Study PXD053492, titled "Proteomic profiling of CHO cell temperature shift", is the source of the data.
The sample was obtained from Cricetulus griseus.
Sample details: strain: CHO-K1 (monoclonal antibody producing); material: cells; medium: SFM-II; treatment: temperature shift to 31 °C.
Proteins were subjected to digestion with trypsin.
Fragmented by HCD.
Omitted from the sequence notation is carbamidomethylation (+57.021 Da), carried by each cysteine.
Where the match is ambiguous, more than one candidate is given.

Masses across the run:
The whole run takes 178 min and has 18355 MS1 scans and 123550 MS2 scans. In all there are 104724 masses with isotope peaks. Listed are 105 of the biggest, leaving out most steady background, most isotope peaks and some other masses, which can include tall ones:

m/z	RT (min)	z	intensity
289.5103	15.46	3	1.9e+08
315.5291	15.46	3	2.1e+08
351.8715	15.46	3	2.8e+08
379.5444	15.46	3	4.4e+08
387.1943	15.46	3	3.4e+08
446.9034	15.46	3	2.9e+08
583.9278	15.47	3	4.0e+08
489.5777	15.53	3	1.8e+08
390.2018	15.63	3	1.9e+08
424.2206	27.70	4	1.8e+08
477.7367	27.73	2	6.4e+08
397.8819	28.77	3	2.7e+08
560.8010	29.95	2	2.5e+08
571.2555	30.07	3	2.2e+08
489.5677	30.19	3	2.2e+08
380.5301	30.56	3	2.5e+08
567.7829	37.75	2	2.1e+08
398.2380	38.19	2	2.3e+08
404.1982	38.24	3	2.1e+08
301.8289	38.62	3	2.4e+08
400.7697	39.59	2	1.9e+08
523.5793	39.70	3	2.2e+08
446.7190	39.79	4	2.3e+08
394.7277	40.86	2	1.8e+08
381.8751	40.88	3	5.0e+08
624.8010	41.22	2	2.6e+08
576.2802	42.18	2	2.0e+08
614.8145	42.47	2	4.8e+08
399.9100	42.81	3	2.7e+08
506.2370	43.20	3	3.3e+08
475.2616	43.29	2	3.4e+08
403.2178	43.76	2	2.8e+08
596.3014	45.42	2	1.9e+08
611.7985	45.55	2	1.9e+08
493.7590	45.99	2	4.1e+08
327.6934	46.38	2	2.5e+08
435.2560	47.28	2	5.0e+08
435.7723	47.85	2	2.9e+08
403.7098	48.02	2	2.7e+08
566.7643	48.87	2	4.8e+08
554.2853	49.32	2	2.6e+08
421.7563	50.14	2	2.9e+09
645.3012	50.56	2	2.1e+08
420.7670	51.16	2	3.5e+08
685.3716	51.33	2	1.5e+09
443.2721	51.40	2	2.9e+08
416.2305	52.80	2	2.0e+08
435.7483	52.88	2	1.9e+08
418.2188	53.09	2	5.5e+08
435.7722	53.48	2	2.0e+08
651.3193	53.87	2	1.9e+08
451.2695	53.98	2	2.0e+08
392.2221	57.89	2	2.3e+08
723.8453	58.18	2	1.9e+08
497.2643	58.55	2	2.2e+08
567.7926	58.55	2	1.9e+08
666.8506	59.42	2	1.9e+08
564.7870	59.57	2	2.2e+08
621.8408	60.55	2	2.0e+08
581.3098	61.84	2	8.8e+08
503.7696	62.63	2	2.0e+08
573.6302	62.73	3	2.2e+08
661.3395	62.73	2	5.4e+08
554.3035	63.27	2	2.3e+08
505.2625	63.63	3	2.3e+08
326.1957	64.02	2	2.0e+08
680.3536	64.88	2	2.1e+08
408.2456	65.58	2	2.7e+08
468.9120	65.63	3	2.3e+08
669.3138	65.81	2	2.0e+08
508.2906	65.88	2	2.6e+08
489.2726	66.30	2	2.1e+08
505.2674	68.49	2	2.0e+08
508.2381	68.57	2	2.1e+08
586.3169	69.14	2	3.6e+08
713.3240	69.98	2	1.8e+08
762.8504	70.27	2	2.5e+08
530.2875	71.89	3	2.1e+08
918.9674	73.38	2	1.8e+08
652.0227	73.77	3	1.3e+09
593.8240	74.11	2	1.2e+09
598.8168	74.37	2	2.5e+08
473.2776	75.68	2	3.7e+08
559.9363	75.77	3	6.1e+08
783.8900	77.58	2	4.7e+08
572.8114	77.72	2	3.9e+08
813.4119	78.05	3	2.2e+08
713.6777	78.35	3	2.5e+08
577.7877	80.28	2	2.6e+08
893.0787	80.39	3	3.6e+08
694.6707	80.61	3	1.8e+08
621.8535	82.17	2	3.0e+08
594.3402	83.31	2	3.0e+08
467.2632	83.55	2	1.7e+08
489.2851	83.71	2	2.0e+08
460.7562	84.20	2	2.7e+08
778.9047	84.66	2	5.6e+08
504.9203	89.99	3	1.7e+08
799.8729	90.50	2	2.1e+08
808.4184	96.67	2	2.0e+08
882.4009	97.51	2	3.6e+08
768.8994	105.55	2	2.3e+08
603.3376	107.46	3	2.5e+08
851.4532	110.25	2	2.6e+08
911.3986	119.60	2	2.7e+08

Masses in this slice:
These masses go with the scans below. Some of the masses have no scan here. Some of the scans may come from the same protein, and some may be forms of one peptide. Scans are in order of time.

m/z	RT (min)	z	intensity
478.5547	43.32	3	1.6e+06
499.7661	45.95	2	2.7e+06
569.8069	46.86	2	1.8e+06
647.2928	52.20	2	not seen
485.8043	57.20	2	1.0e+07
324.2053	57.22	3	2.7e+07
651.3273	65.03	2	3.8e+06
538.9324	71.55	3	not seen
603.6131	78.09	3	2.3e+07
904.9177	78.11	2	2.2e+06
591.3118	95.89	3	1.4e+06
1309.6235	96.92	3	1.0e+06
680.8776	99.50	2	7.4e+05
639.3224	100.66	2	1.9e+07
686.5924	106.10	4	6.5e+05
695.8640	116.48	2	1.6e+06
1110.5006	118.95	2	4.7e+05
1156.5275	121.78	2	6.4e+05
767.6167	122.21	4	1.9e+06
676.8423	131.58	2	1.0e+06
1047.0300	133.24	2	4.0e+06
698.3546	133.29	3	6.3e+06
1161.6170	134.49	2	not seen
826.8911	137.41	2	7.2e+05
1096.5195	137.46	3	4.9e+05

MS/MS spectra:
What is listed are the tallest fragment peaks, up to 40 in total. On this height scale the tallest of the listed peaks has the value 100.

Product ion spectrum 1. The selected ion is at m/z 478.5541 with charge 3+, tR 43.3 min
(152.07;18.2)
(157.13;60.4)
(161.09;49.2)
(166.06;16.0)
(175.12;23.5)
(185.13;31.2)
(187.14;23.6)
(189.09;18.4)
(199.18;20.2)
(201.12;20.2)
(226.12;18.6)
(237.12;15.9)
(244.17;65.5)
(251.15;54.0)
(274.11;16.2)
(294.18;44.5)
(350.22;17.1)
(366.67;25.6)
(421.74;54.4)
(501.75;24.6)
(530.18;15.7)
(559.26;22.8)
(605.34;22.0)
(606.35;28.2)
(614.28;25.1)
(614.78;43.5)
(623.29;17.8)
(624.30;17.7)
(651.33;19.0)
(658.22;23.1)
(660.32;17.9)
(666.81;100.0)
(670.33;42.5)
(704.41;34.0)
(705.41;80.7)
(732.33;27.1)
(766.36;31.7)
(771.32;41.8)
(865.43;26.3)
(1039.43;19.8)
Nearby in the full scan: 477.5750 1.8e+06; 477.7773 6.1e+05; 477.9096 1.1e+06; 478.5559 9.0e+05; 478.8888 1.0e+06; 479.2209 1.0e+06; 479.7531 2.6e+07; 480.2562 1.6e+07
Explained peaks: 294.18 (y2), 651.33 (y5), 766.36 (y6), 865.43 (y7), 501.75 (y8++), 559.26 (y9++), 623.29 (y10++), 666.81 (y11++), 189.09 (b2), 614.28 (y10-H2O++), 614.78 (y10-NH3++), 161.09 (a2)
Ranked matches:
#1 TSQDHVDEEVFK [0.99]
Source protein: Serine/threonine-protein kinase RIO1 (I79_008473, G3HD94)

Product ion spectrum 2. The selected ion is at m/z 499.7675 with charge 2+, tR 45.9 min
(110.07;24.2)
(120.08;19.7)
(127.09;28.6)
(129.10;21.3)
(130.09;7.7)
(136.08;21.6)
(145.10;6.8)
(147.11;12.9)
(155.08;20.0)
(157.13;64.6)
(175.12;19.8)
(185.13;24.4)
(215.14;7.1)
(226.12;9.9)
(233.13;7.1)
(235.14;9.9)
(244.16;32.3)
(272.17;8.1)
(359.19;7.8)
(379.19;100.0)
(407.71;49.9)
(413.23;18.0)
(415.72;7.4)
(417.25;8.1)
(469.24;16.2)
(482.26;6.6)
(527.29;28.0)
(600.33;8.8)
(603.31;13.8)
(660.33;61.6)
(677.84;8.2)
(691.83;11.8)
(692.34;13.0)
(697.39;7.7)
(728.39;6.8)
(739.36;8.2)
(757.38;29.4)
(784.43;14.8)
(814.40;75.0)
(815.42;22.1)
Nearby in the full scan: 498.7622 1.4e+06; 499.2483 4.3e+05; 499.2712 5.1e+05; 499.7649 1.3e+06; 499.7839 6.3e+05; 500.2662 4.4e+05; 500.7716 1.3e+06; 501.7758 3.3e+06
Explained peaks: 175.12 (y1), 417.25 (y3), 603.31 (y5), 660.33 (y6), 757.38 (y7), 379.19 (y7++), 814.40 (y8), 407.71 (y8++), 185.13 (b2), 157.13 (a2), 127.09 (GP-CO internal), 155.08 (GP internal)
Ranked matches:
#1 ALGPGGELER [0.99]
Source protein: Transmembrane protein 199 (Tmem199, A0A3L7GMI0)

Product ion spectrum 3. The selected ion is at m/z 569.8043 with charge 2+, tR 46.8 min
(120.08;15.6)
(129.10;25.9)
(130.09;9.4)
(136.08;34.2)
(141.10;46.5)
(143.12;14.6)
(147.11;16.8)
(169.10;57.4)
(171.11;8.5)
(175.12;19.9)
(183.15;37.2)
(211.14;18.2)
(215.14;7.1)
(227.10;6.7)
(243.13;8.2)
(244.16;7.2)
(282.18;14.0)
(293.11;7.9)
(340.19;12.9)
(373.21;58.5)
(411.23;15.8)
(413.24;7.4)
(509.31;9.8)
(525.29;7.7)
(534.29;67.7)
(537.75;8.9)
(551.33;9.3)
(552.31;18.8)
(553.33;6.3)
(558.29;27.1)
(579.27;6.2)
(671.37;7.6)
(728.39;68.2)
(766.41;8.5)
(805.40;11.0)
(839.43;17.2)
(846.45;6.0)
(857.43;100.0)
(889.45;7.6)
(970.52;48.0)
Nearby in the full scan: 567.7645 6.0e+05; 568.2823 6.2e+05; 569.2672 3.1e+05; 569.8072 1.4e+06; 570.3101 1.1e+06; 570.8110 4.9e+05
Explained peaks: 147.11 (y1), 373.21 (y3), 558.29 (y5), 671.37 (y6), 728.39 (y7), 857.43 (y8), 970.52 (y9), 534.29 (y10++), 169.10 (b2), 282.18 (b3), 411.23 (b4), 766.41 (b8), 129.10 (y1-H2O), 130.09 (y1-NH3), 839.43 (y8-H2O), 525.29 (y10-H2O++), 141.10 (a2), 143.12 (GI-CO internal), 171.11 (GI internal), 183.15 (PI-CO internal), 211.14 (PI internal), 215.14 (IE-CO internal), 227.10 (PE internal), 243.13 (IE internal), 340.19 (PIE internal), 413.24 (IEGI internal)
Ranked matches:
#1 APIEGIGQPEK [0.99]
Source protein: SPRY domain-containing protein 4 (Spryd4, G3HRN5)

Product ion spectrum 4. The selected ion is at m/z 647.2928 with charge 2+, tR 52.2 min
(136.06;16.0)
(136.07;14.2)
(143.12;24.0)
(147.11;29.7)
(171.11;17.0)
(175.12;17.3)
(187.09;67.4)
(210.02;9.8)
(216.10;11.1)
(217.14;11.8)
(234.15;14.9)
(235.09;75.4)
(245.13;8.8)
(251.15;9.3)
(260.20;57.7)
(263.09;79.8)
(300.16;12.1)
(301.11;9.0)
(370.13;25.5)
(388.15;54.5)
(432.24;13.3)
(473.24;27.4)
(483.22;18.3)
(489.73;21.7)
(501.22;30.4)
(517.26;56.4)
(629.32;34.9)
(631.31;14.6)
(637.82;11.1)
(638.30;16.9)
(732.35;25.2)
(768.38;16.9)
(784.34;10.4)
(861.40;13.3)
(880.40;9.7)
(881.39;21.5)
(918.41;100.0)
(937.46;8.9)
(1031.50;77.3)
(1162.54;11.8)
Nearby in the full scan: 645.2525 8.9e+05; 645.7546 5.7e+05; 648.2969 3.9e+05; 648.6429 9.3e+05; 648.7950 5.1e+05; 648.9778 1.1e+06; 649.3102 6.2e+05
Explained peaks: 147.11 (y1), 234.15 (y2), 517.26 (y5), 631.31 (y6), 732.35 (y7), 861.40 (y8), 918.41 (y9), 1031.50 (y10), 1162.54 (y11), 263.09 (b2), 235.09 (a2), 143.12 (LG-CO internal), 171.11 (LG internal), 216.10 (TN internal), 217.14 (ML-CO internal), 245.13 (ML internal), 300.16 (LGE internal)
Ranked matches:
#1 MMLGETNPADSK [0.99]
Source protein: Nucleoside diphosphate kinase (LOC100765627, G3HBD3)

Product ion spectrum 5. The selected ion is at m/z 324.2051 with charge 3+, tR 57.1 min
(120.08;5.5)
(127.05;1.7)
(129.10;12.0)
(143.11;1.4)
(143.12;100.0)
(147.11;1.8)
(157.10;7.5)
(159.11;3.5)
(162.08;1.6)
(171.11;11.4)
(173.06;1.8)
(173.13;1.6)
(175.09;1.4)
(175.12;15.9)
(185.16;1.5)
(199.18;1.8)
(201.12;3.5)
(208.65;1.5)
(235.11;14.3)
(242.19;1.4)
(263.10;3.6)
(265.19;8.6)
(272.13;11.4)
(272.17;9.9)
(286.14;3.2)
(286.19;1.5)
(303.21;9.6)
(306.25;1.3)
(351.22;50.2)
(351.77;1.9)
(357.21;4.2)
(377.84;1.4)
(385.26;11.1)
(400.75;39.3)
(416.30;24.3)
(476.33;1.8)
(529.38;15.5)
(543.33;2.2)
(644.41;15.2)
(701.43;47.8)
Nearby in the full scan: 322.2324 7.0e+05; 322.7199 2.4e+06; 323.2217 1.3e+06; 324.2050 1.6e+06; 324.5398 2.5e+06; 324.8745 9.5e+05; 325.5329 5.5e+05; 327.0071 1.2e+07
Explained peaks: 175.12 (y1), 303.21 (y2), 416.30 (y3), 208.65 (y3++), 529.38 (y4), 265.19 (y4++), 644.41 (y5), 701.43 (y6), 351.22 (y6++), 400.75 (y7++), 171.11 (b2), 286.19 (y2-NH3), 143.12 (a2), 242.19 (a3), 129.10 (VG-CO internal), 157.10 (VG internal), 173.06 (GD internal), 272.13 (VGD internal), 286.14 (GDI internal)
Ranked matches:
#1 GLVGDIIKR [0.99]
Source protein: Nucleoside diphosphate kinase (LOC100765627, G3HBD3)

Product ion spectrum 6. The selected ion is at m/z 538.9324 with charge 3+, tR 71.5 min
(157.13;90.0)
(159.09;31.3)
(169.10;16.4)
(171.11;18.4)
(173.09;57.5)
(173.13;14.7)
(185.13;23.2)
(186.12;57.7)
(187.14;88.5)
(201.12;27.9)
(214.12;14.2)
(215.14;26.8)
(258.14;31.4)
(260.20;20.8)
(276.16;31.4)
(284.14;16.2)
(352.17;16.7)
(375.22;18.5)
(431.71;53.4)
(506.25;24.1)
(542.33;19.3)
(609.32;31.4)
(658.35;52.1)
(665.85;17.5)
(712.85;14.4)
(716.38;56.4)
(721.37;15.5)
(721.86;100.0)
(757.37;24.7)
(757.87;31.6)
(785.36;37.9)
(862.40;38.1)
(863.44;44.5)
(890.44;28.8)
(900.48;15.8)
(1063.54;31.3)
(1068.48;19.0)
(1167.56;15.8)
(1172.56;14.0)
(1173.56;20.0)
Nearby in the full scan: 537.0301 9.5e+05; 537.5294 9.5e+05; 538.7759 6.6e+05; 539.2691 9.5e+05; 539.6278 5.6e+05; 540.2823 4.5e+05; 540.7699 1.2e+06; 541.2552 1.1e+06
Explained peaks: 276.16 (y2), 375.22 (y3), 658.35 (y5), 900.48 (y7), 1063.54 (y8), 721.86 (y13++), 757.37 (y14++), 173.09 (b2), 258.14 (y2-H2O), 712.85 (y13-H2O++), 159.09 (W immonium), 757.87 (y14++ 13C)
Ranked matches:
#1 TAGGAGHYELPWVEK [0.99]
Source protein: Replication factor C subunit 2 (Rfc2, A0A9J7JIC1)

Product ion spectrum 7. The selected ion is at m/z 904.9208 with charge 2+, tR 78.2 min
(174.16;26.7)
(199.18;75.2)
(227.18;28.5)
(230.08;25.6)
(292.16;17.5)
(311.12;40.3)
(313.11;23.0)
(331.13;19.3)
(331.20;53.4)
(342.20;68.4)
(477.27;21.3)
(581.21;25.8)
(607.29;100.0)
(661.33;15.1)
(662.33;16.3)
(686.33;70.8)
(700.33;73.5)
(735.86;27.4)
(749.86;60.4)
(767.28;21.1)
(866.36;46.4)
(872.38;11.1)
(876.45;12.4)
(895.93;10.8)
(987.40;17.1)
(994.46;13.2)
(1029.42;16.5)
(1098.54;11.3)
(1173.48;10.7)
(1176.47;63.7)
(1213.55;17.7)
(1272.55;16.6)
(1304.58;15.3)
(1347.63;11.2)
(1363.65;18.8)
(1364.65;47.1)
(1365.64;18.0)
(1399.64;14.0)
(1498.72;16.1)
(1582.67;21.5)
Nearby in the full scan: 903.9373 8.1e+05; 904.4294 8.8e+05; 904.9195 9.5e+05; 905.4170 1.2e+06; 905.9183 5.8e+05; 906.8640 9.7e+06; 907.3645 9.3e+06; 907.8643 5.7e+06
Explained peaks: 311.12 (y2), 1176.47 (y9), 1304.58 (y10), 1582.67 (y12), 227.18 (b2), 342.20 (b3), 1098.54 (b9), 607.29 (b10++), 1399.64 (b11), 700.33 (b11++), 1498.72 (b12), 749.86 (b12++), 199.18 (a2), 292.16 (YK internal), 581.21 (PCAHD internal)
Ranked matches:
#1 LIDYKPCAHDWVYE [0.99]
Source protein: Nucleoside diphosphate kinase (LOC100765627, G3HBD3)

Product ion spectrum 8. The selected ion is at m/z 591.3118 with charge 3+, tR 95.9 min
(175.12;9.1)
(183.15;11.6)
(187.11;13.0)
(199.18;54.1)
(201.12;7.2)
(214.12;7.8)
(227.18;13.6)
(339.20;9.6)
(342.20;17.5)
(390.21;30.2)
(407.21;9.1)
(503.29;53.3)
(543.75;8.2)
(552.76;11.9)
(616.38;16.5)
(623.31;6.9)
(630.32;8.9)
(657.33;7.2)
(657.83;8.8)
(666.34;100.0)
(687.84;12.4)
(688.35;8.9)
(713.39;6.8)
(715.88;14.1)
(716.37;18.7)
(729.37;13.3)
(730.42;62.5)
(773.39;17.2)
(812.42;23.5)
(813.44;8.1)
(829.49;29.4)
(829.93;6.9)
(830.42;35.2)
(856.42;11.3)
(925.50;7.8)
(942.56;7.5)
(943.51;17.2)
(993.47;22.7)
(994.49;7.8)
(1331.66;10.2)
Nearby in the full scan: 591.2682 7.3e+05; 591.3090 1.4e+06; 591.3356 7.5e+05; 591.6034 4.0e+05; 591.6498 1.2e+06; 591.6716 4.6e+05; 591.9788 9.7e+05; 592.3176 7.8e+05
Explained peaks: 856.42 (y7), 993.47 (y8), 1331.66 (y11), 666.34 (y11++), 715.88 (y12++), 773.39 (y13++), 829.93 (y14++), 227.18 (b2), 342.20 (b3), 813.44 (b14++), 552.76 (y9-NH3++), 657.33 (y11-H2O++), 657.83 (y11-NH3++), 199.18 (a2), 214.12 (NV internal), 339.20 (PLQ internal), 716.37 (y12++ 13C)
Ranked matches:
#1 ILDVPLQHSDFFNVK [0.90]
Source protein: Small ribosomal subunit protein uS2m (Mrps2, A0A9J7JMF0)
Likely co-fragmented peptide: TKGVDEVTIVNILTNR (3+, m/z 591.33): 175.12 (y1), 390.21 (y3), 503.29 (y4), 616.38 (y5), 729.37 (b7), 730.42 (y6), 829.49 (y7), 830.42 (b8), 943.51 (b9)

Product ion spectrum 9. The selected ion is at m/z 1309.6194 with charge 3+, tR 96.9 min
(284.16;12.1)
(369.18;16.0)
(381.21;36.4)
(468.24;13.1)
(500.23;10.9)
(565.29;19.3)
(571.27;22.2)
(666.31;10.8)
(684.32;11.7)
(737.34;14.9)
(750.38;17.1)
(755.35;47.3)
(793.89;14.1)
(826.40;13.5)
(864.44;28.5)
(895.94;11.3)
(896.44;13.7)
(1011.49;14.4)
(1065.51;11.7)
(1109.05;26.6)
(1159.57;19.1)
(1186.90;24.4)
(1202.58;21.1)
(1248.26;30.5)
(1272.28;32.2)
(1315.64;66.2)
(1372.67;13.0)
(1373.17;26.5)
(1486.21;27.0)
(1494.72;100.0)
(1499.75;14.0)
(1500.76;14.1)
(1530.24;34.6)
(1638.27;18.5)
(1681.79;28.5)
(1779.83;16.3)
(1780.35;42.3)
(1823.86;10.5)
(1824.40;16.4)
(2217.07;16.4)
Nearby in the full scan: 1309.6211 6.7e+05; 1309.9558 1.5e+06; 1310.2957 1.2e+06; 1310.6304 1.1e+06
Explained peaks: 864.44 (y7), 1065.51 (y9), 1202.58 (y10), 1499.75 (y13), 750.38 (y13++), 793.89 (y14++), 895.94 (y16++), 2217.07 (y20), 1109.05 (y20++), 1159.57 (y21++), 1315.64 (y24++), 1372.67 (y25++), 1494.72 (y27++), 1530.24 (y28++), 1638.27 (y30++), 1681.79 (y31++), 1779.83 (y33++), 1248.26 (y35+++), 369.18 (b4), 565.29 (b6), 1486.21 (y27-NH3++), 284.16 (SPV internal), 381.21 (PSPV internal), 468.24 (PSPVS internal), 500.23 (PVSSE internal), 571.27 (PVSSEA internal), 896.44 (y16++ 13C), 1373.17 (y25++ 13C), 1500.76 (y13 13C)
Ranked matches:
#1 (+42.01)-AAPSPVSSEAPFNPSQTPVTEGFSPTVHSNPETFKDK [0.90]
Source protein: HIG1 domain family member 2A (Higd2a, G3H195)

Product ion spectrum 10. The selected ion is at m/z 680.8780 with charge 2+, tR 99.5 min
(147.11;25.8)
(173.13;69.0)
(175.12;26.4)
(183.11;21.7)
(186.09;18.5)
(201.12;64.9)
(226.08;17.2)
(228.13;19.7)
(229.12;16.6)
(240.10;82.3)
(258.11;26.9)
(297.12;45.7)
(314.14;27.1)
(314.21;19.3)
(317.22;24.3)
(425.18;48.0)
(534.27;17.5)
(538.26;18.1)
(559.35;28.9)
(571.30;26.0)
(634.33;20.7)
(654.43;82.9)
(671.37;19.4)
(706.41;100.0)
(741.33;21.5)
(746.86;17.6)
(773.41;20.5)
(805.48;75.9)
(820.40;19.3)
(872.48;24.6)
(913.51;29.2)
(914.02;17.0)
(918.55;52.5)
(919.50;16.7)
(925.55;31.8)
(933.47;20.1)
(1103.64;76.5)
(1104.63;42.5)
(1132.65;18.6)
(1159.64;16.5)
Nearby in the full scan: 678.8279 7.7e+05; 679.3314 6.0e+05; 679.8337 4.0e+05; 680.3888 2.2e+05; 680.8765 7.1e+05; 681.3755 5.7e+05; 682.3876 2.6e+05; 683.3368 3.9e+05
Explained peaks: 147.11 (y1), 317.22 (y3), 559.35 (y5), 706.41 (y6), 805.48 (y7), 1103.64 (y10), 258.11 (b2), 240.10 (b2-H2O), 297.12 (b3-H2O), 425.18 (b4-H2O), 538.26 (b5-H2O), 186.09 (QG internal), 314.14 (QGQ internal)
Ranked matches:
#1 EQGQLVFLEGLK [0.99]
Source protein: Elongator complex protein 6 (I79_011290, G3HKR1)

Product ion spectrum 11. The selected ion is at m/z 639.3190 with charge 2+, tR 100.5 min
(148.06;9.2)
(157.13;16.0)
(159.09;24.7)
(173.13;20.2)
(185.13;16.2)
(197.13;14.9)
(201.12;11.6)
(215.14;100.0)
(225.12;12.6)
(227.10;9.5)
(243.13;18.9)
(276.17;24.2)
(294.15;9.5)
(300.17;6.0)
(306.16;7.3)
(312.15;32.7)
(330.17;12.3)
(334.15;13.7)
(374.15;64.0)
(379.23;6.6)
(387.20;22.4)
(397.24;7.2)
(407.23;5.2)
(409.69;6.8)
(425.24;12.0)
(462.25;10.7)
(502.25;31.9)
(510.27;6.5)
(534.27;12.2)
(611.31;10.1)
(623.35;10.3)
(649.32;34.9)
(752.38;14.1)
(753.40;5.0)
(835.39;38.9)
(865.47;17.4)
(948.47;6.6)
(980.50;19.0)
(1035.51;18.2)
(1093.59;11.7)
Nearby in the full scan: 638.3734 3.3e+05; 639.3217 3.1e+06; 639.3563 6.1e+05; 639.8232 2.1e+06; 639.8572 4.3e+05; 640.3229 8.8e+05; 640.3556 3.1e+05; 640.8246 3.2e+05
Explained peaks: 148.06 (y1), 374.15 (y3), 502.25 (y4), 649.32 (y5), 835.39 (y6), 948.47 (y7), 1035.51 (y8), 243.13 (b2), 330.17 (b3), 409.69 (y6-NH3++), 225.12 (b2-H2O), 312.15 (b3-H2O), 425.24 (b4-H2O), 611.31 (b5-H2O), 215.14 (a2), 173.13 (IS-CO internal), 201.12 (IS internal), 227.10 (PE internal), 276.17 (FK internal), 300.17 (LW internal), 306.16 (WF-CO internal), 334.15 (WF internal), 387.20 (SLW internal), 462.25 (WFK internal), 534.27 (SLWF internal), 159.09 (W immonium)
Ranked matches:
#1 EISLWFKPEE [0.99]
Source protein: Nucleoside diphosphate kinase (LOC100765627, G3HBD3)

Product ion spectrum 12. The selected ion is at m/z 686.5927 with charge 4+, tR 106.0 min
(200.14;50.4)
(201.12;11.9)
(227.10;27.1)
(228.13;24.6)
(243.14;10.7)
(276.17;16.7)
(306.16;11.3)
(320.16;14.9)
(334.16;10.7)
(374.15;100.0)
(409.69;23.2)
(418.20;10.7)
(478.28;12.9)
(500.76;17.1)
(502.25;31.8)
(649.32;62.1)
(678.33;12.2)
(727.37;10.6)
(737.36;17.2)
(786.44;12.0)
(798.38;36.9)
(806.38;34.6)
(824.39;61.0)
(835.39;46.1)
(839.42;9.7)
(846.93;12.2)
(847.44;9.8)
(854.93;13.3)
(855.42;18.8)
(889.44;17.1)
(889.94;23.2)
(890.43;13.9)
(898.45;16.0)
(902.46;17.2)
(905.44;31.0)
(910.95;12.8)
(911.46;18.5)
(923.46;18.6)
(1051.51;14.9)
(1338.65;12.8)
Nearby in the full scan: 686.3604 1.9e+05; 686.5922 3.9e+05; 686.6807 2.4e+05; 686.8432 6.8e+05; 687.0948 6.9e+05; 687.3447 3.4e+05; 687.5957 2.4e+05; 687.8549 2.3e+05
Against scan 11, this peptide measures about 1465.72 Da heavier. Recurring here: scan 11's y3, y4, y5 and y6.
Explained peaks: 374.15 (y3), 502.25 (y4), 649.32 (y5), 835.39 (y6), 418.20 (y6++), 846.93 (y14++), 910.95 (y15++), 839.42 (y22+++), 228.13 (b2), 478.28 (b4), 737.36 (b7), 824.39 (b8), 923.46 (b9), 1051.51 (b10), 798.38 (b15++), 854.93 (b16++), 898.45 (b17++), 409.69 (y6-NH3++), 806.38 (b8-H2O), 905.44 (b9-H2O), 889.44 (b17-H2O++), 200.14 (a2), 201.12 (IS internal), 227.10 (PE internal), 243.14 (EI internal), 276.17 (FK internal), 306.16 (WF-CO internal), 334.16 (WF internal), 855.42 (b16++ 13C), 889.94 (b17-H2O++ 13C)
Ranked matches:
#1 NIIHGSDSVQSAEKEISLWFKPEE [0.99]
Source protein: Nucleoside diphosphate kinase (LOC100765627, G3HBD3)

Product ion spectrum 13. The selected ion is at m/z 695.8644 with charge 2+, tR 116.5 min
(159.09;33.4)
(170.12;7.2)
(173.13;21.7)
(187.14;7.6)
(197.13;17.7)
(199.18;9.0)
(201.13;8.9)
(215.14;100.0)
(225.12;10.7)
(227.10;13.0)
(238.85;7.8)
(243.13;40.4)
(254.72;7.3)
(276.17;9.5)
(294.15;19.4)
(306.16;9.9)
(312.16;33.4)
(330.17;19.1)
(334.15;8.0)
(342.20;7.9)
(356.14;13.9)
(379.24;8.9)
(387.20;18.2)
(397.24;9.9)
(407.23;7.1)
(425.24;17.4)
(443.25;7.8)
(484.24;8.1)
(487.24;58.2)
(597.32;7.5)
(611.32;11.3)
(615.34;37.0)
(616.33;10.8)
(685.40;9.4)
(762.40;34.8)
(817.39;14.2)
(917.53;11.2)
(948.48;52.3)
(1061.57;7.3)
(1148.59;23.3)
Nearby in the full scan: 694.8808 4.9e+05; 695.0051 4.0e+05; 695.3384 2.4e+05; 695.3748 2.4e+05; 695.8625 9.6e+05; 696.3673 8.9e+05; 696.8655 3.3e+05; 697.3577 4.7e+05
Relative to scan 11, this peptide measures about 113.09 Da heavier. The peaks in common include scan 11's b2 and b3. Moved by the same mass: scan 11's y3 to 487.24 (y4 here), y4 to 615.34 (y5 here), y5 to 762.40 (y6 here), y6 to 948.48 (y7 here), y7 to 1061.57 (y8 here).
Explained peaks: 487.24 (y4), 615.34 (y5), 762.40 (y6), 948.48 (y7), 1061.57 (y8), 1148.59 (y9), 243.13 (b2), 330.17 (b3), 443.25 (b4), 597.32 (y5-H2O), 225.12 (b2-H2O), 312.16 (b3-H2O), 425.24 (b4-H2O), 611.32 (b5-H2O), 215.14 (a2), 227.10 (PE internal), 276.17 (FK internal), 306.16 (WF-CO internal), 334.15 (WF internal), 356.14 (PEE internal), 387.20 (SLW internal), 484.24 (KPEE internal), 159.09 (W immonium)
Ranked matches:
#1 EISLWFKPEEL [0.99]
Source protein: Nucleoside diphosphate kinase (LOC100765627, G3HBD3)

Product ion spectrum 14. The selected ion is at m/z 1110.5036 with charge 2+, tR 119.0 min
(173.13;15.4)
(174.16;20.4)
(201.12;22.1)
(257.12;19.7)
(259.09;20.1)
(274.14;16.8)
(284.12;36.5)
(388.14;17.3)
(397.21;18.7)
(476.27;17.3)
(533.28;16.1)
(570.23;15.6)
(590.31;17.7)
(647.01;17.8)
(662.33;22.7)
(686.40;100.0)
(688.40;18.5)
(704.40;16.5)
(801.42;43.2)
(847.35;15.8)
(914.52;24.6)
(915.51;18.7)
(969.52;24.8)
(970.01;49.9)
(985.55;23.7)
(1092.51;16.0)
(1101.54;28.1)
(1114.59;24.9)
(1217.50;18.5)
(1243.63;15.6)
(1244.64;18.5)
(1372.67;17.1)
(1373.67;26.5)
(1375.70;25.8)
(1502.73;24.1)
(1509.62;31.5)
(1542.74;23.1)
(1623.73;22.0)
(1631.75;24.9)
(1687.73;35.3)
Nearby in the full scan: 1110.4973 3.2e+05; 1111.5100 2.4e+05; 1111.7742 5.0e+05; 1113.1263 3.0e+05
Explained peaks: 476.27 (y4), 686.40 (y6), 801.42 (y7), 914.52 (y8), 985.55 (y9), 1114.59 (y10), 1243.63 (y11), 1372.67 (y12), 201.12 (b2), 570.23 (b5-H2O), 173.13 (a2), 388.14 (EEE internal), 397.21 (ALDP internal), 1244.64 (y11 13C), 1373.67 (y12 13C)
Ranked matches:
#1 SLEEEEEEEEALDPLGIMR at M+2 [0.99]
Source protein: HCLS1-binding protein 3 (Hs1bp3, G3HDI8)

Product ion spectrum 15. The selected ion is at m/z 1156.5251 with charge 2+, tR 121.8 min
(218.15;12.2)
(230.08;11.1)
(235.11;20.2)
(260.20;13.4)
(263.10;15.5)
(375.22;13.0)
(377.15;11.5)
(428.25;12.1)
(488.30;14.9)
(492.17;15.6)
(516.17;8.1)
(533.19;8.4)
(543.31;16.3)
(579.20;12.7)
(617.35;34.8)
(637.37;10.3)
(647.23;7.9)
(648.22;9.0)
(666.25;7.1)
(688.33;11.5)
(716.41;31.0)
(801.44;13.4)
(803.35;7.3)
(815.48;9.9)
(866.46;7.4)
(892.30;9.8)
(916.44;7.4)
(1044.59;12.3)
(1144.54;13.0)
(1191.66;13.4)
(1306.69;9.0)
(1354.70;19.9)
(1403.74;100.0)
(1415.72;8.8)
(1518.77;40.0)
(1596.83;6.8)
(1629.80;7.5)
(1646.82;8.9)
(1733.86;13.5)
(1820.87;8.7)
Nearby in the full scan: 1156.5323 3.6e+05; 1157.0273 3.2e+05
Explained peaks: 260.20 (y2), 375.22 (y3), 488.30 (y4), 617.35 (y5), 716.41 (y6), 815.48 (y7), 1044.59 (y9), 1191.66 (y10), 1306.69 (y11), 1403.74 (y12), 1518.77 (y13), 1646.82 (y14), 1733.86 (y15), 1820.87 (y16), 263.10 (b2), 377.15 (b3), 492.17 (b4), 579.20 (b5), 1629.80 (y14-NH3), 648.22 (b6-H2O), 892.30 (b8-NH3), 235.11 (a2), 230.08 (ND internal), 428.25 (TQVV internal), 688.33 (PDFTQV internal)
Ranked matches:
#1 DFNDSSQDPDFTQVVELDLK [0.99]
Source protein: Cytoplasmic aconitate hydratase (H671_2g6033, A0A061IHU7)

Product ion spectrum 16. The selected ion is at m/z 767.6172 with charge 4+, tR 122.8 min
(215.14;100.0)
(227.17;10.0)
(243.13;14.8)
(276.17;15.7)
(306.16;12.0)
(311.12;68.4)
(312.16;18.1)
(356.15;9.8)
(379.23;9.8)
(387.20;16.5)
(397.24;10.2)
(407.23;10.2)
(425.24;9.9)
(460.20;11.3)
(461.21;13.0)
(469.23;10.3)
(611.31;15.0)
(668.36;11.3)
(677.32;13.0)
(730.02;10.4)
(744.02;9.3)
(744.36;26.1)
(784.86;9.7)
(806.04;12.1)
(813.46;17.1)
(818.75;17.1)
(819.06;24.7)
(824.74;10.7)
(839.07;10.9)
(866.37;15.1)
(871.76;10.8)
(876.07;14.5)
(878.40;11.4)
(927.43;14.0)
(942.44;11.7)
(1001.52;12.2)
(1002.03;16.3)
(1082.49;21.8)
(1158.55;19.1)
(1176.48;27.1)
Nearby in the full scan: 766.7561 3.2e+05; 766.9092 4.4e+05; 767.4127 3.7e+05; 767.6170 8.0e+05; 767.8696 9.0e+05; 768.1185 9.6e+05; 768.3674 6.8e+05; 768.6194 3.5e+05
Explained peaks: 311.12 (y2), 460.20 (y7++), 1176.48 (y9), 1082.49 (y17++), 942.44 (y22+++), 243.13 (b2), 824.74 (b20+++), 312.16 (b3-H2O), 425.24 (b4-H2O), 611.31 (b5-H2O), 215.14 (a2), 227.17 (LI internal), 276.17 (FK internal), 356.15 (PEE internal), 387.20 (SLW internal), 469.23 (PEEL internal)
Ranked matches:
#1 EISLWFKPEELIDYKPCAHDWVYE [0.90]
Source protein: Nucleoside diphosphate kinase (LOC100765627, G3HBD3)

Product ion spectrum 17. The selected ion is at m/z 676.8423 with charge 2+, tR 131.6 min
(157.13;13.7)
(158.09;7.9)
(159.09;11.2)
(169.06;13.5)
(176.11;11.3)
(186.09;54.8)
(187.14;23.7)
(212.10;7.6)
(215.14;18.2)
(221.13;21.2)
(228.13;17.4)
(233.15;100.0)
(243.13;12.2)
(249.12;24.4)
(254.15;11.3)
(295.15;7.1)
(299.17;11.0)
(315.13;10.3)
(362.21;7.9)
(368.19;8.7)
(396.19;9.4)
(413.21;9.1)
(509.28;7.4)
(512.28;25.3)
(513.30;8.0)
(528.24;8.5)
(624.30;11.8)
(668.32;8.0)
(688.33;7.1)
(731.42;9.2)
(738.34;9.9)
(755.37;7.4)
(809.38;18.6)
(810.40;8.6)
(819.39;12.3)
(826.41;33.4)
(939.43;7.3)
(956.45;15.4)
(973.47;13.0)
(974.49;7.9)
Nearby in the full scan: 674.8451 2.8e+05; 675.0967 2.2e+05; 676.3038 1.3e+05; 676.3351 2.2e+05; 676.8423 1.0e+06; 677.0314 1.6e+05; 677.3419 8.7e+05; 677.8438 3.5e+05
Explained peaks: 233.15 (y2), 186.09 (b2), 299.17 (b3), 413.21 (b4), 512.28 (b5), 755.37 (b7), 826.41 (b8), 973.47 (b9), 215.14 (y2-H2O), 362.21 (y3-H2O), 509.28 (y4-H2O), 169.06 (b2-NH3), 396.19 (b4-NH3), 624.30 (b6-NH3), 738.34 (b7-NH3), 809.38 (b8-NH3), 956.45 (b9-NH3), 158.09 (a2), 221.13 (FT-CO internal), 228.13 (NI internal), 249.12 (FT internal), 295.15 (FF internal), 315.13 (ENA internal)
Ranked matches:
#1 ANINVENAFFTL [0.99]
Source protein: small monomeric GTPase (Rab8a, A0A8C2MG41)

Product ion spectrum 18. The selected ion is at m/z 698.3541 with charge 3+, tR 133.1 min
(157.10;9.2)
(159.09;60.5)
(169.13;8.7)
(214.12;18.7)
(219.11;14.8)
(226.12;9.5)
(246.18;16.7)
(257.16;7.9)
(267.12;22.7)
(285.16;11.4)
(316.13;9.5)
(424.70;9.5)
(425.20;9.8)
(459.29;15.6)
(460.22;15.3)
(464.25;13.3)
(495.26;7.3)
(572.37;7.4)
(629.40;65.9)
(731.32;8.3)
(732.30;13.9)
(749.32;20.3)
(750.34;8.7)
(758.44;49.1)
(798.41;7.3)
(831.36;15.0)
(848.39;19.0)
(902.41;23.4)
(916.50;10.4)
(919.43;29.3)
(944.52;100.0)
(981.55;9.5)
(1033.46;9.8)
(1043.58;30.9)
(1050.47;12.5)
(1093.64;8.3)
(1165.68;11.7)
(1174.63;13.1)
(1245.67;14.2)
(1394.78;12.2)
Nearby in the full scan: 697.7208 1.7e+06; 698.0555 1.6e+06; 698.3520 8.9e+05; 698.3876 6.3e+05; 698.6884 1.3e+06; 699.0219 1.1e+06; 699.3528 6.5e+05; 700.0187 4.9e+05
Explained peaks: 246.18 (y2), 459.29 (y4), 572.37 (y5), 629.40 (y6), 758.44 (y7), 944.52 (y8), 1043.58 (y9), 1174.63 (y10), 1245.67 (y11), 749.32 (b7), 848.39 (b8), 919.43 (b9), 1050.47 (b10), 464.25 (y8-NH3++), 731.32 (b7-H2O), 732.30 (b7-NH3), 831.36 (b8-NH3), 902.41 (b9-NH3), 1033.46 (b10-NH3), 267.12 (a2), 214.12 (NV internal), 285.16 (GLN internal), 316.13 (WE internal), 159.09 (W immonium)
Ranked matches:
#1 YMNSGPVVAMVWEGLNVVK [0.99]
Source protein: Nucleoside diphosphate kinase (LOC100765627, G3HBD3)

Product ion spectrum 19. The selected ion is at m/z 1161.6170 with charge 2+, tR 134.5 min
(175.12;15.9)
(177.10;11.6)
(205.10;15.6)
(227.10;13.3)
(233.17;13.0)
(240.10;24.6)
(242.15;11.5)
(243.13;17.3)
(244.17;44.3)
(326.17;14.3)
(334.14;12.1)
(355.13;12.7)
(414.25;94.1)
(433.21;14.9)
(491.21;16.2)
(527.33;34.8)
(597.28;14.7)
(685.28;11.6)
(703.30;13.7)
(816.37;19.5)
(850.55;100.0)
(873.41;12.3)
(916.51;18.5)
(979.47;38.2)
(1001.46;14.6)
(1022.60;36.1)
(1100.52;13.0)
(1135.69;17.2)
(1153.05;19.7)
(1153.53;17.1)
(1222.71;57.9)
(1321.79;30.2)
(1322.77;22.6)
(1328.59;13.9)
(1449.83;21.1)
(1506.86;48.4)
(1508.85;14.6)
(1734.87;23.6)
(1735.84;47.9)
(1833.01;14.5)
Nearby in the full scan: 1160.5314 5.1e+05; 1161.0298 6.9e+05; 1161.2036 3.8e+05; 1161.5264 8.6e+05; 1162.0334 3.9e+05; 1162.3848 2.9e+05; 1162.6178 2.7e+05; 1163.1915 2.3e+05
Explained peaks: 175.12 (y1), 414.25 (y4), 527.33 (y5), 850.55 (y8), 1022.60 (y10), 1135.69 (y11), 1222.71 (y12), 1321.79 (y13), 1449.83 (y15), 1506.86 (y16), 916.51 (y19++), 491.21 (b4), 703.30 (b6), 816.37 (b7), 873.41 (b8), 1001.46 (b10), 1100.52 (b11), 685.28 (b6-H2O), 233.17 (a2), 326.17 (PDL internal)
Ranked matches:
#1 LFDDPDLGGAVSLGDPLLLPAAR [0.99]
Source protein: HCLS1-binding protein 3 (Hs1bp3, G3HDI8)

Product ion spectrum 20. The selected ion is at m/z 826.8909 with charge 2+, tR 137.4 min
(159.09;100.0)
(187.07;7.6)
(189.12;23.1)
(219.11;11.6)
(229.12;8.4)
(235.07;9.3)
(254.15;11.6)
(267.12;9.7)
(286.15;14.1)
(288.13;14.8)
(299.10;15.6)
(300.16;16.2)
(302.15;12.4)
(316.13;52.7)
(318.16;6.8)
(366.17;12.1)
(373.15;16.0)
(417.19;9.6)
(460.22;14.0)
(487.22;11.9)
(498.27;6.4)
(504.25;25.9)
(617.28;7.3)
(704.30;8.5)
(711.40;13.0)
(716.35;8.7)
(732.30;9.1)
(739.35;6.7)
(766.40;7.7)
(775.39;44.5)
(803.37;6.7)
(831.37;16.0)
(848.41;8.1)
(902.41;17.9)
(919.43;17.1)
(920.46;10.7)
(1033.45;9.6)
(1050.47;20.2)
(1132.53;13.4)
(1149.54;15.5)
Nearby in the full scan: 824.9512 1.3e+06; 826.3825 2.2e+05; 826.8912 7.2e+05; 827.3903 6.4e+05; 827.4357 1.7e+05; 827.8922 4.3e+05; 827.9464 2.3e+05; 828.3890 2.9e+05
Relative to scan 18, the neutral mass is about 440.27 Da lighter. The peaks in common include that scan's b9 and b10. Moved by the same mass: that scan's y6 to 189.12 (y2 here), y7 to 318.16 (y3 here), y8 to 504.25 (y4 here).
Explained peaks: 189.12 (y2), 318.16 (y3), 504.25 (y4), 919.43 (b9), 1050.47 (b10), 1149.54 (b11), 300.16 (y3-H2O), 716.35 (y6-H2O), 732.30 (b7-NH3), 831.37 (b8-NH3), 902.41 (b9-NH3), 1033.45 (b10-NH3), 1132.53 (b11-NH3), 267.12 (a2), 187.07 (EG internal), 286.15 (VW internal), 288.13 (WE-CO internal), 316.13 (WE internal), 373.15 (WEG internal), 417.19 (MVW internal), 159.09 (W immonium)
Ranked matches:
#1 YMNSGPVVAMVWEGL [0.90]
Source protein: Nucleoside diphosphate kinase (LOC100765627, G3HBD3)

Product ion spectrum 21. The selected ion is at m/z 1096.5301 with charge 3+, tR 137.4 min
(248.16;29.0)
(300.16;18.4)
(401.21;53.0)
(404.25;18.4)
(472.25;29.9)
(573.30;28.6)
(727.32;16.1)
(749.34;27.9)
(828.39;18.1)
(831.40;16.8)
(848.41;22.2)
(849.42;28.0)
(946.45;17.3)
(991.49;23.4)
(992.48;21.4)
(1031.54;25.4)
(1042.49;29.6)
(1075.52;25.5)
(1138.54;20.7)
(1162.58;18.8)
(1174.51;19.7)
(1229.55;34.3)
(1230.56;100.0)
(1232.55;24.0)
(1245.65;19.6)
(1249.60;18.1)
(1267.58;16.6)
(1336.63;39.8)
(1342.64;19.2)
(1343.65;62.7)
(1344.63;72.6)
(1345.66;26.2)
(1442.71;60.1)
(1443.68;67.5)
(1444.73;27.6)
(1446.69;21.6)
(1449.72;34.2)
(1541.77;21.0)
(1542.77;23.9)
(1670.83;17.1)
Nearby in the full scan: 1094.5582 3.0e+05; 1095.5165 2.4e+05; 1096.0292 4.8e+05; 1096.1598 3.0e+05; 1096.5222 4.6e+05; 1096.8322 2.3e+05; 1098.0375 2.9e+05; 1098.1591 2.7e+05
Explained peaks: 401.21 (y3), 472.25 (y4), 573.30 (y5), 946.45 (y8), 1075.52 (y9), 1446.69 (y12), 300.16 (b3), 1541.77 (y13-H2O), 1542.77 (y13-H2O 13C)
Ranked matches:
#1 VEAIIASMQATGAEEVQLQ(+0.98)EIEEMITAPER [0.50]
Source protein: DNA-directed RNA polymerase III subunit RPC3 (Polr3c, G3H2R8), if the peptide is right

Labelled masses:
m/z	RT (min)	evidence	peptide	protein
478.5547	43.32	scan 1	TSQDHVDEEVFK	Serine/threonine-protein kinase RIO1 (G3HD94)
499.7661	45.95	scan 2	ALGPGGELER	Tmem199
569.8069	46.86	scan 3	APIEGIGQPEK	Spryd4
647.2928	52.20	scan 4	MMLGETNPADSK	Nucleoside diphosphate kinase (G3HBD3)
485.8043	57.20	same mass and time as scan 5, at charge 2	GLVGDIIKR	Nucleoside diphosphate kinase (G3HBD3)
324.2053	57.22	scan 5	GLVGDIIKR	Nucleoside diphosphate kinase (G3HBD3)
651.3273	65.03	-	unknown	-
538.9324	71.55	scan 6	TAGGAGHYELPWVEK	Rfc2
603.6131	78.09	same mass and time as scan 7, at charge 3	LIDYKPCAHDWVYE	Nucleoside diphosphate kinase (G3HBD3)
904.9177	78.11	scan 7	LIDYKPCAHDWVYE	Nucleoside diphosphate kinase (G3HBD3)
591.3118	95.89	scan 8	ILDVPLQHSDFFNVK	Mrps2
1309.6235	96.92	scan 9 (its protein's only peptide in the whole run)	(+42.01)-AAPSPVSSEAPFNPSQTPVTEGFSPTVHSNPETFKDK	Higd2a (rests on one peptide)
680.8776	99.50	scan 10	EQGQLVFLEGLK	Elongator complex protein 6 (G3HKR1)
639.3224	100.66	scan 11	EISLWFKPEE	Nucleoside diphosphate kinase (G3HBD3)
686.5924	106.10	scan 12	NIIHGSDSVQSAEKEISLWFKPEE	Nucleoside diphosphate kinase (G3HBD3)
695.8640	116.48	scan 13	EISLWFKPEEL	Nucleoside diphosphate kinase (G3HBD3)
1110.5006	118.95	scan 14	SLEEEEEEEEALDPLGIMR at M+2	Hs1bp3
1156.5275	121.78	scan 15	DFNDSSQDPDFTQVVELDLK	Cytoplasmic aconitate hydratase (A0A061IHU7)
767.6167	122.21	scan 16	EISLWFKPEELIDYKPCAHDWVYE	Nucleoside diphosphate kinase (G3HBD3)
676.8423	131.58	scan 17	ANINVENAFFTL	Rab8a
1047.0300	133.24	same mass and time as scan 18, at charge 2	YMNSGPVVAMVWEGLNVVK	Nucleoside diphosphate kinase (G3HBD3)
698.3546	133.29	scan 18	YMNSGPVVAMVWEGLNVVK	Nucleoside diphosphate kinase (G3HBD3)
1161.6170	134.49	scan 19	LFDDPDLGGAVSLGDPLLLPAAR	Hs1bp3
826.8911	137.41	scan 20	YMNSGPVVAMVWEGL	Nucleoside diphosphate kinase (G3HBD3)
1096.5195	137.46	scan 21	VEAIIASMQATGAEEVQLQ(+0.98)EIEEMITAPER (uncertain)	Polr3c, if the peptide is right

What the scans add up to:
- Scans 4, 5, 7, 11, 12, 13, 16, 18 and 20: 9 peptides of Nucleoside diphosphate kinase (LOC100765627, G3HBD3). These scans cover residues 19-27, 67-85, 89-100 and 115-152 of its 152 residues.
- Scans 14 and 19: 2 peptides of HCLS1-binding protein 3 (Hs1bp3, G3HDI8). These scans cover residues 191-209 and 264-286 of its 390 residues.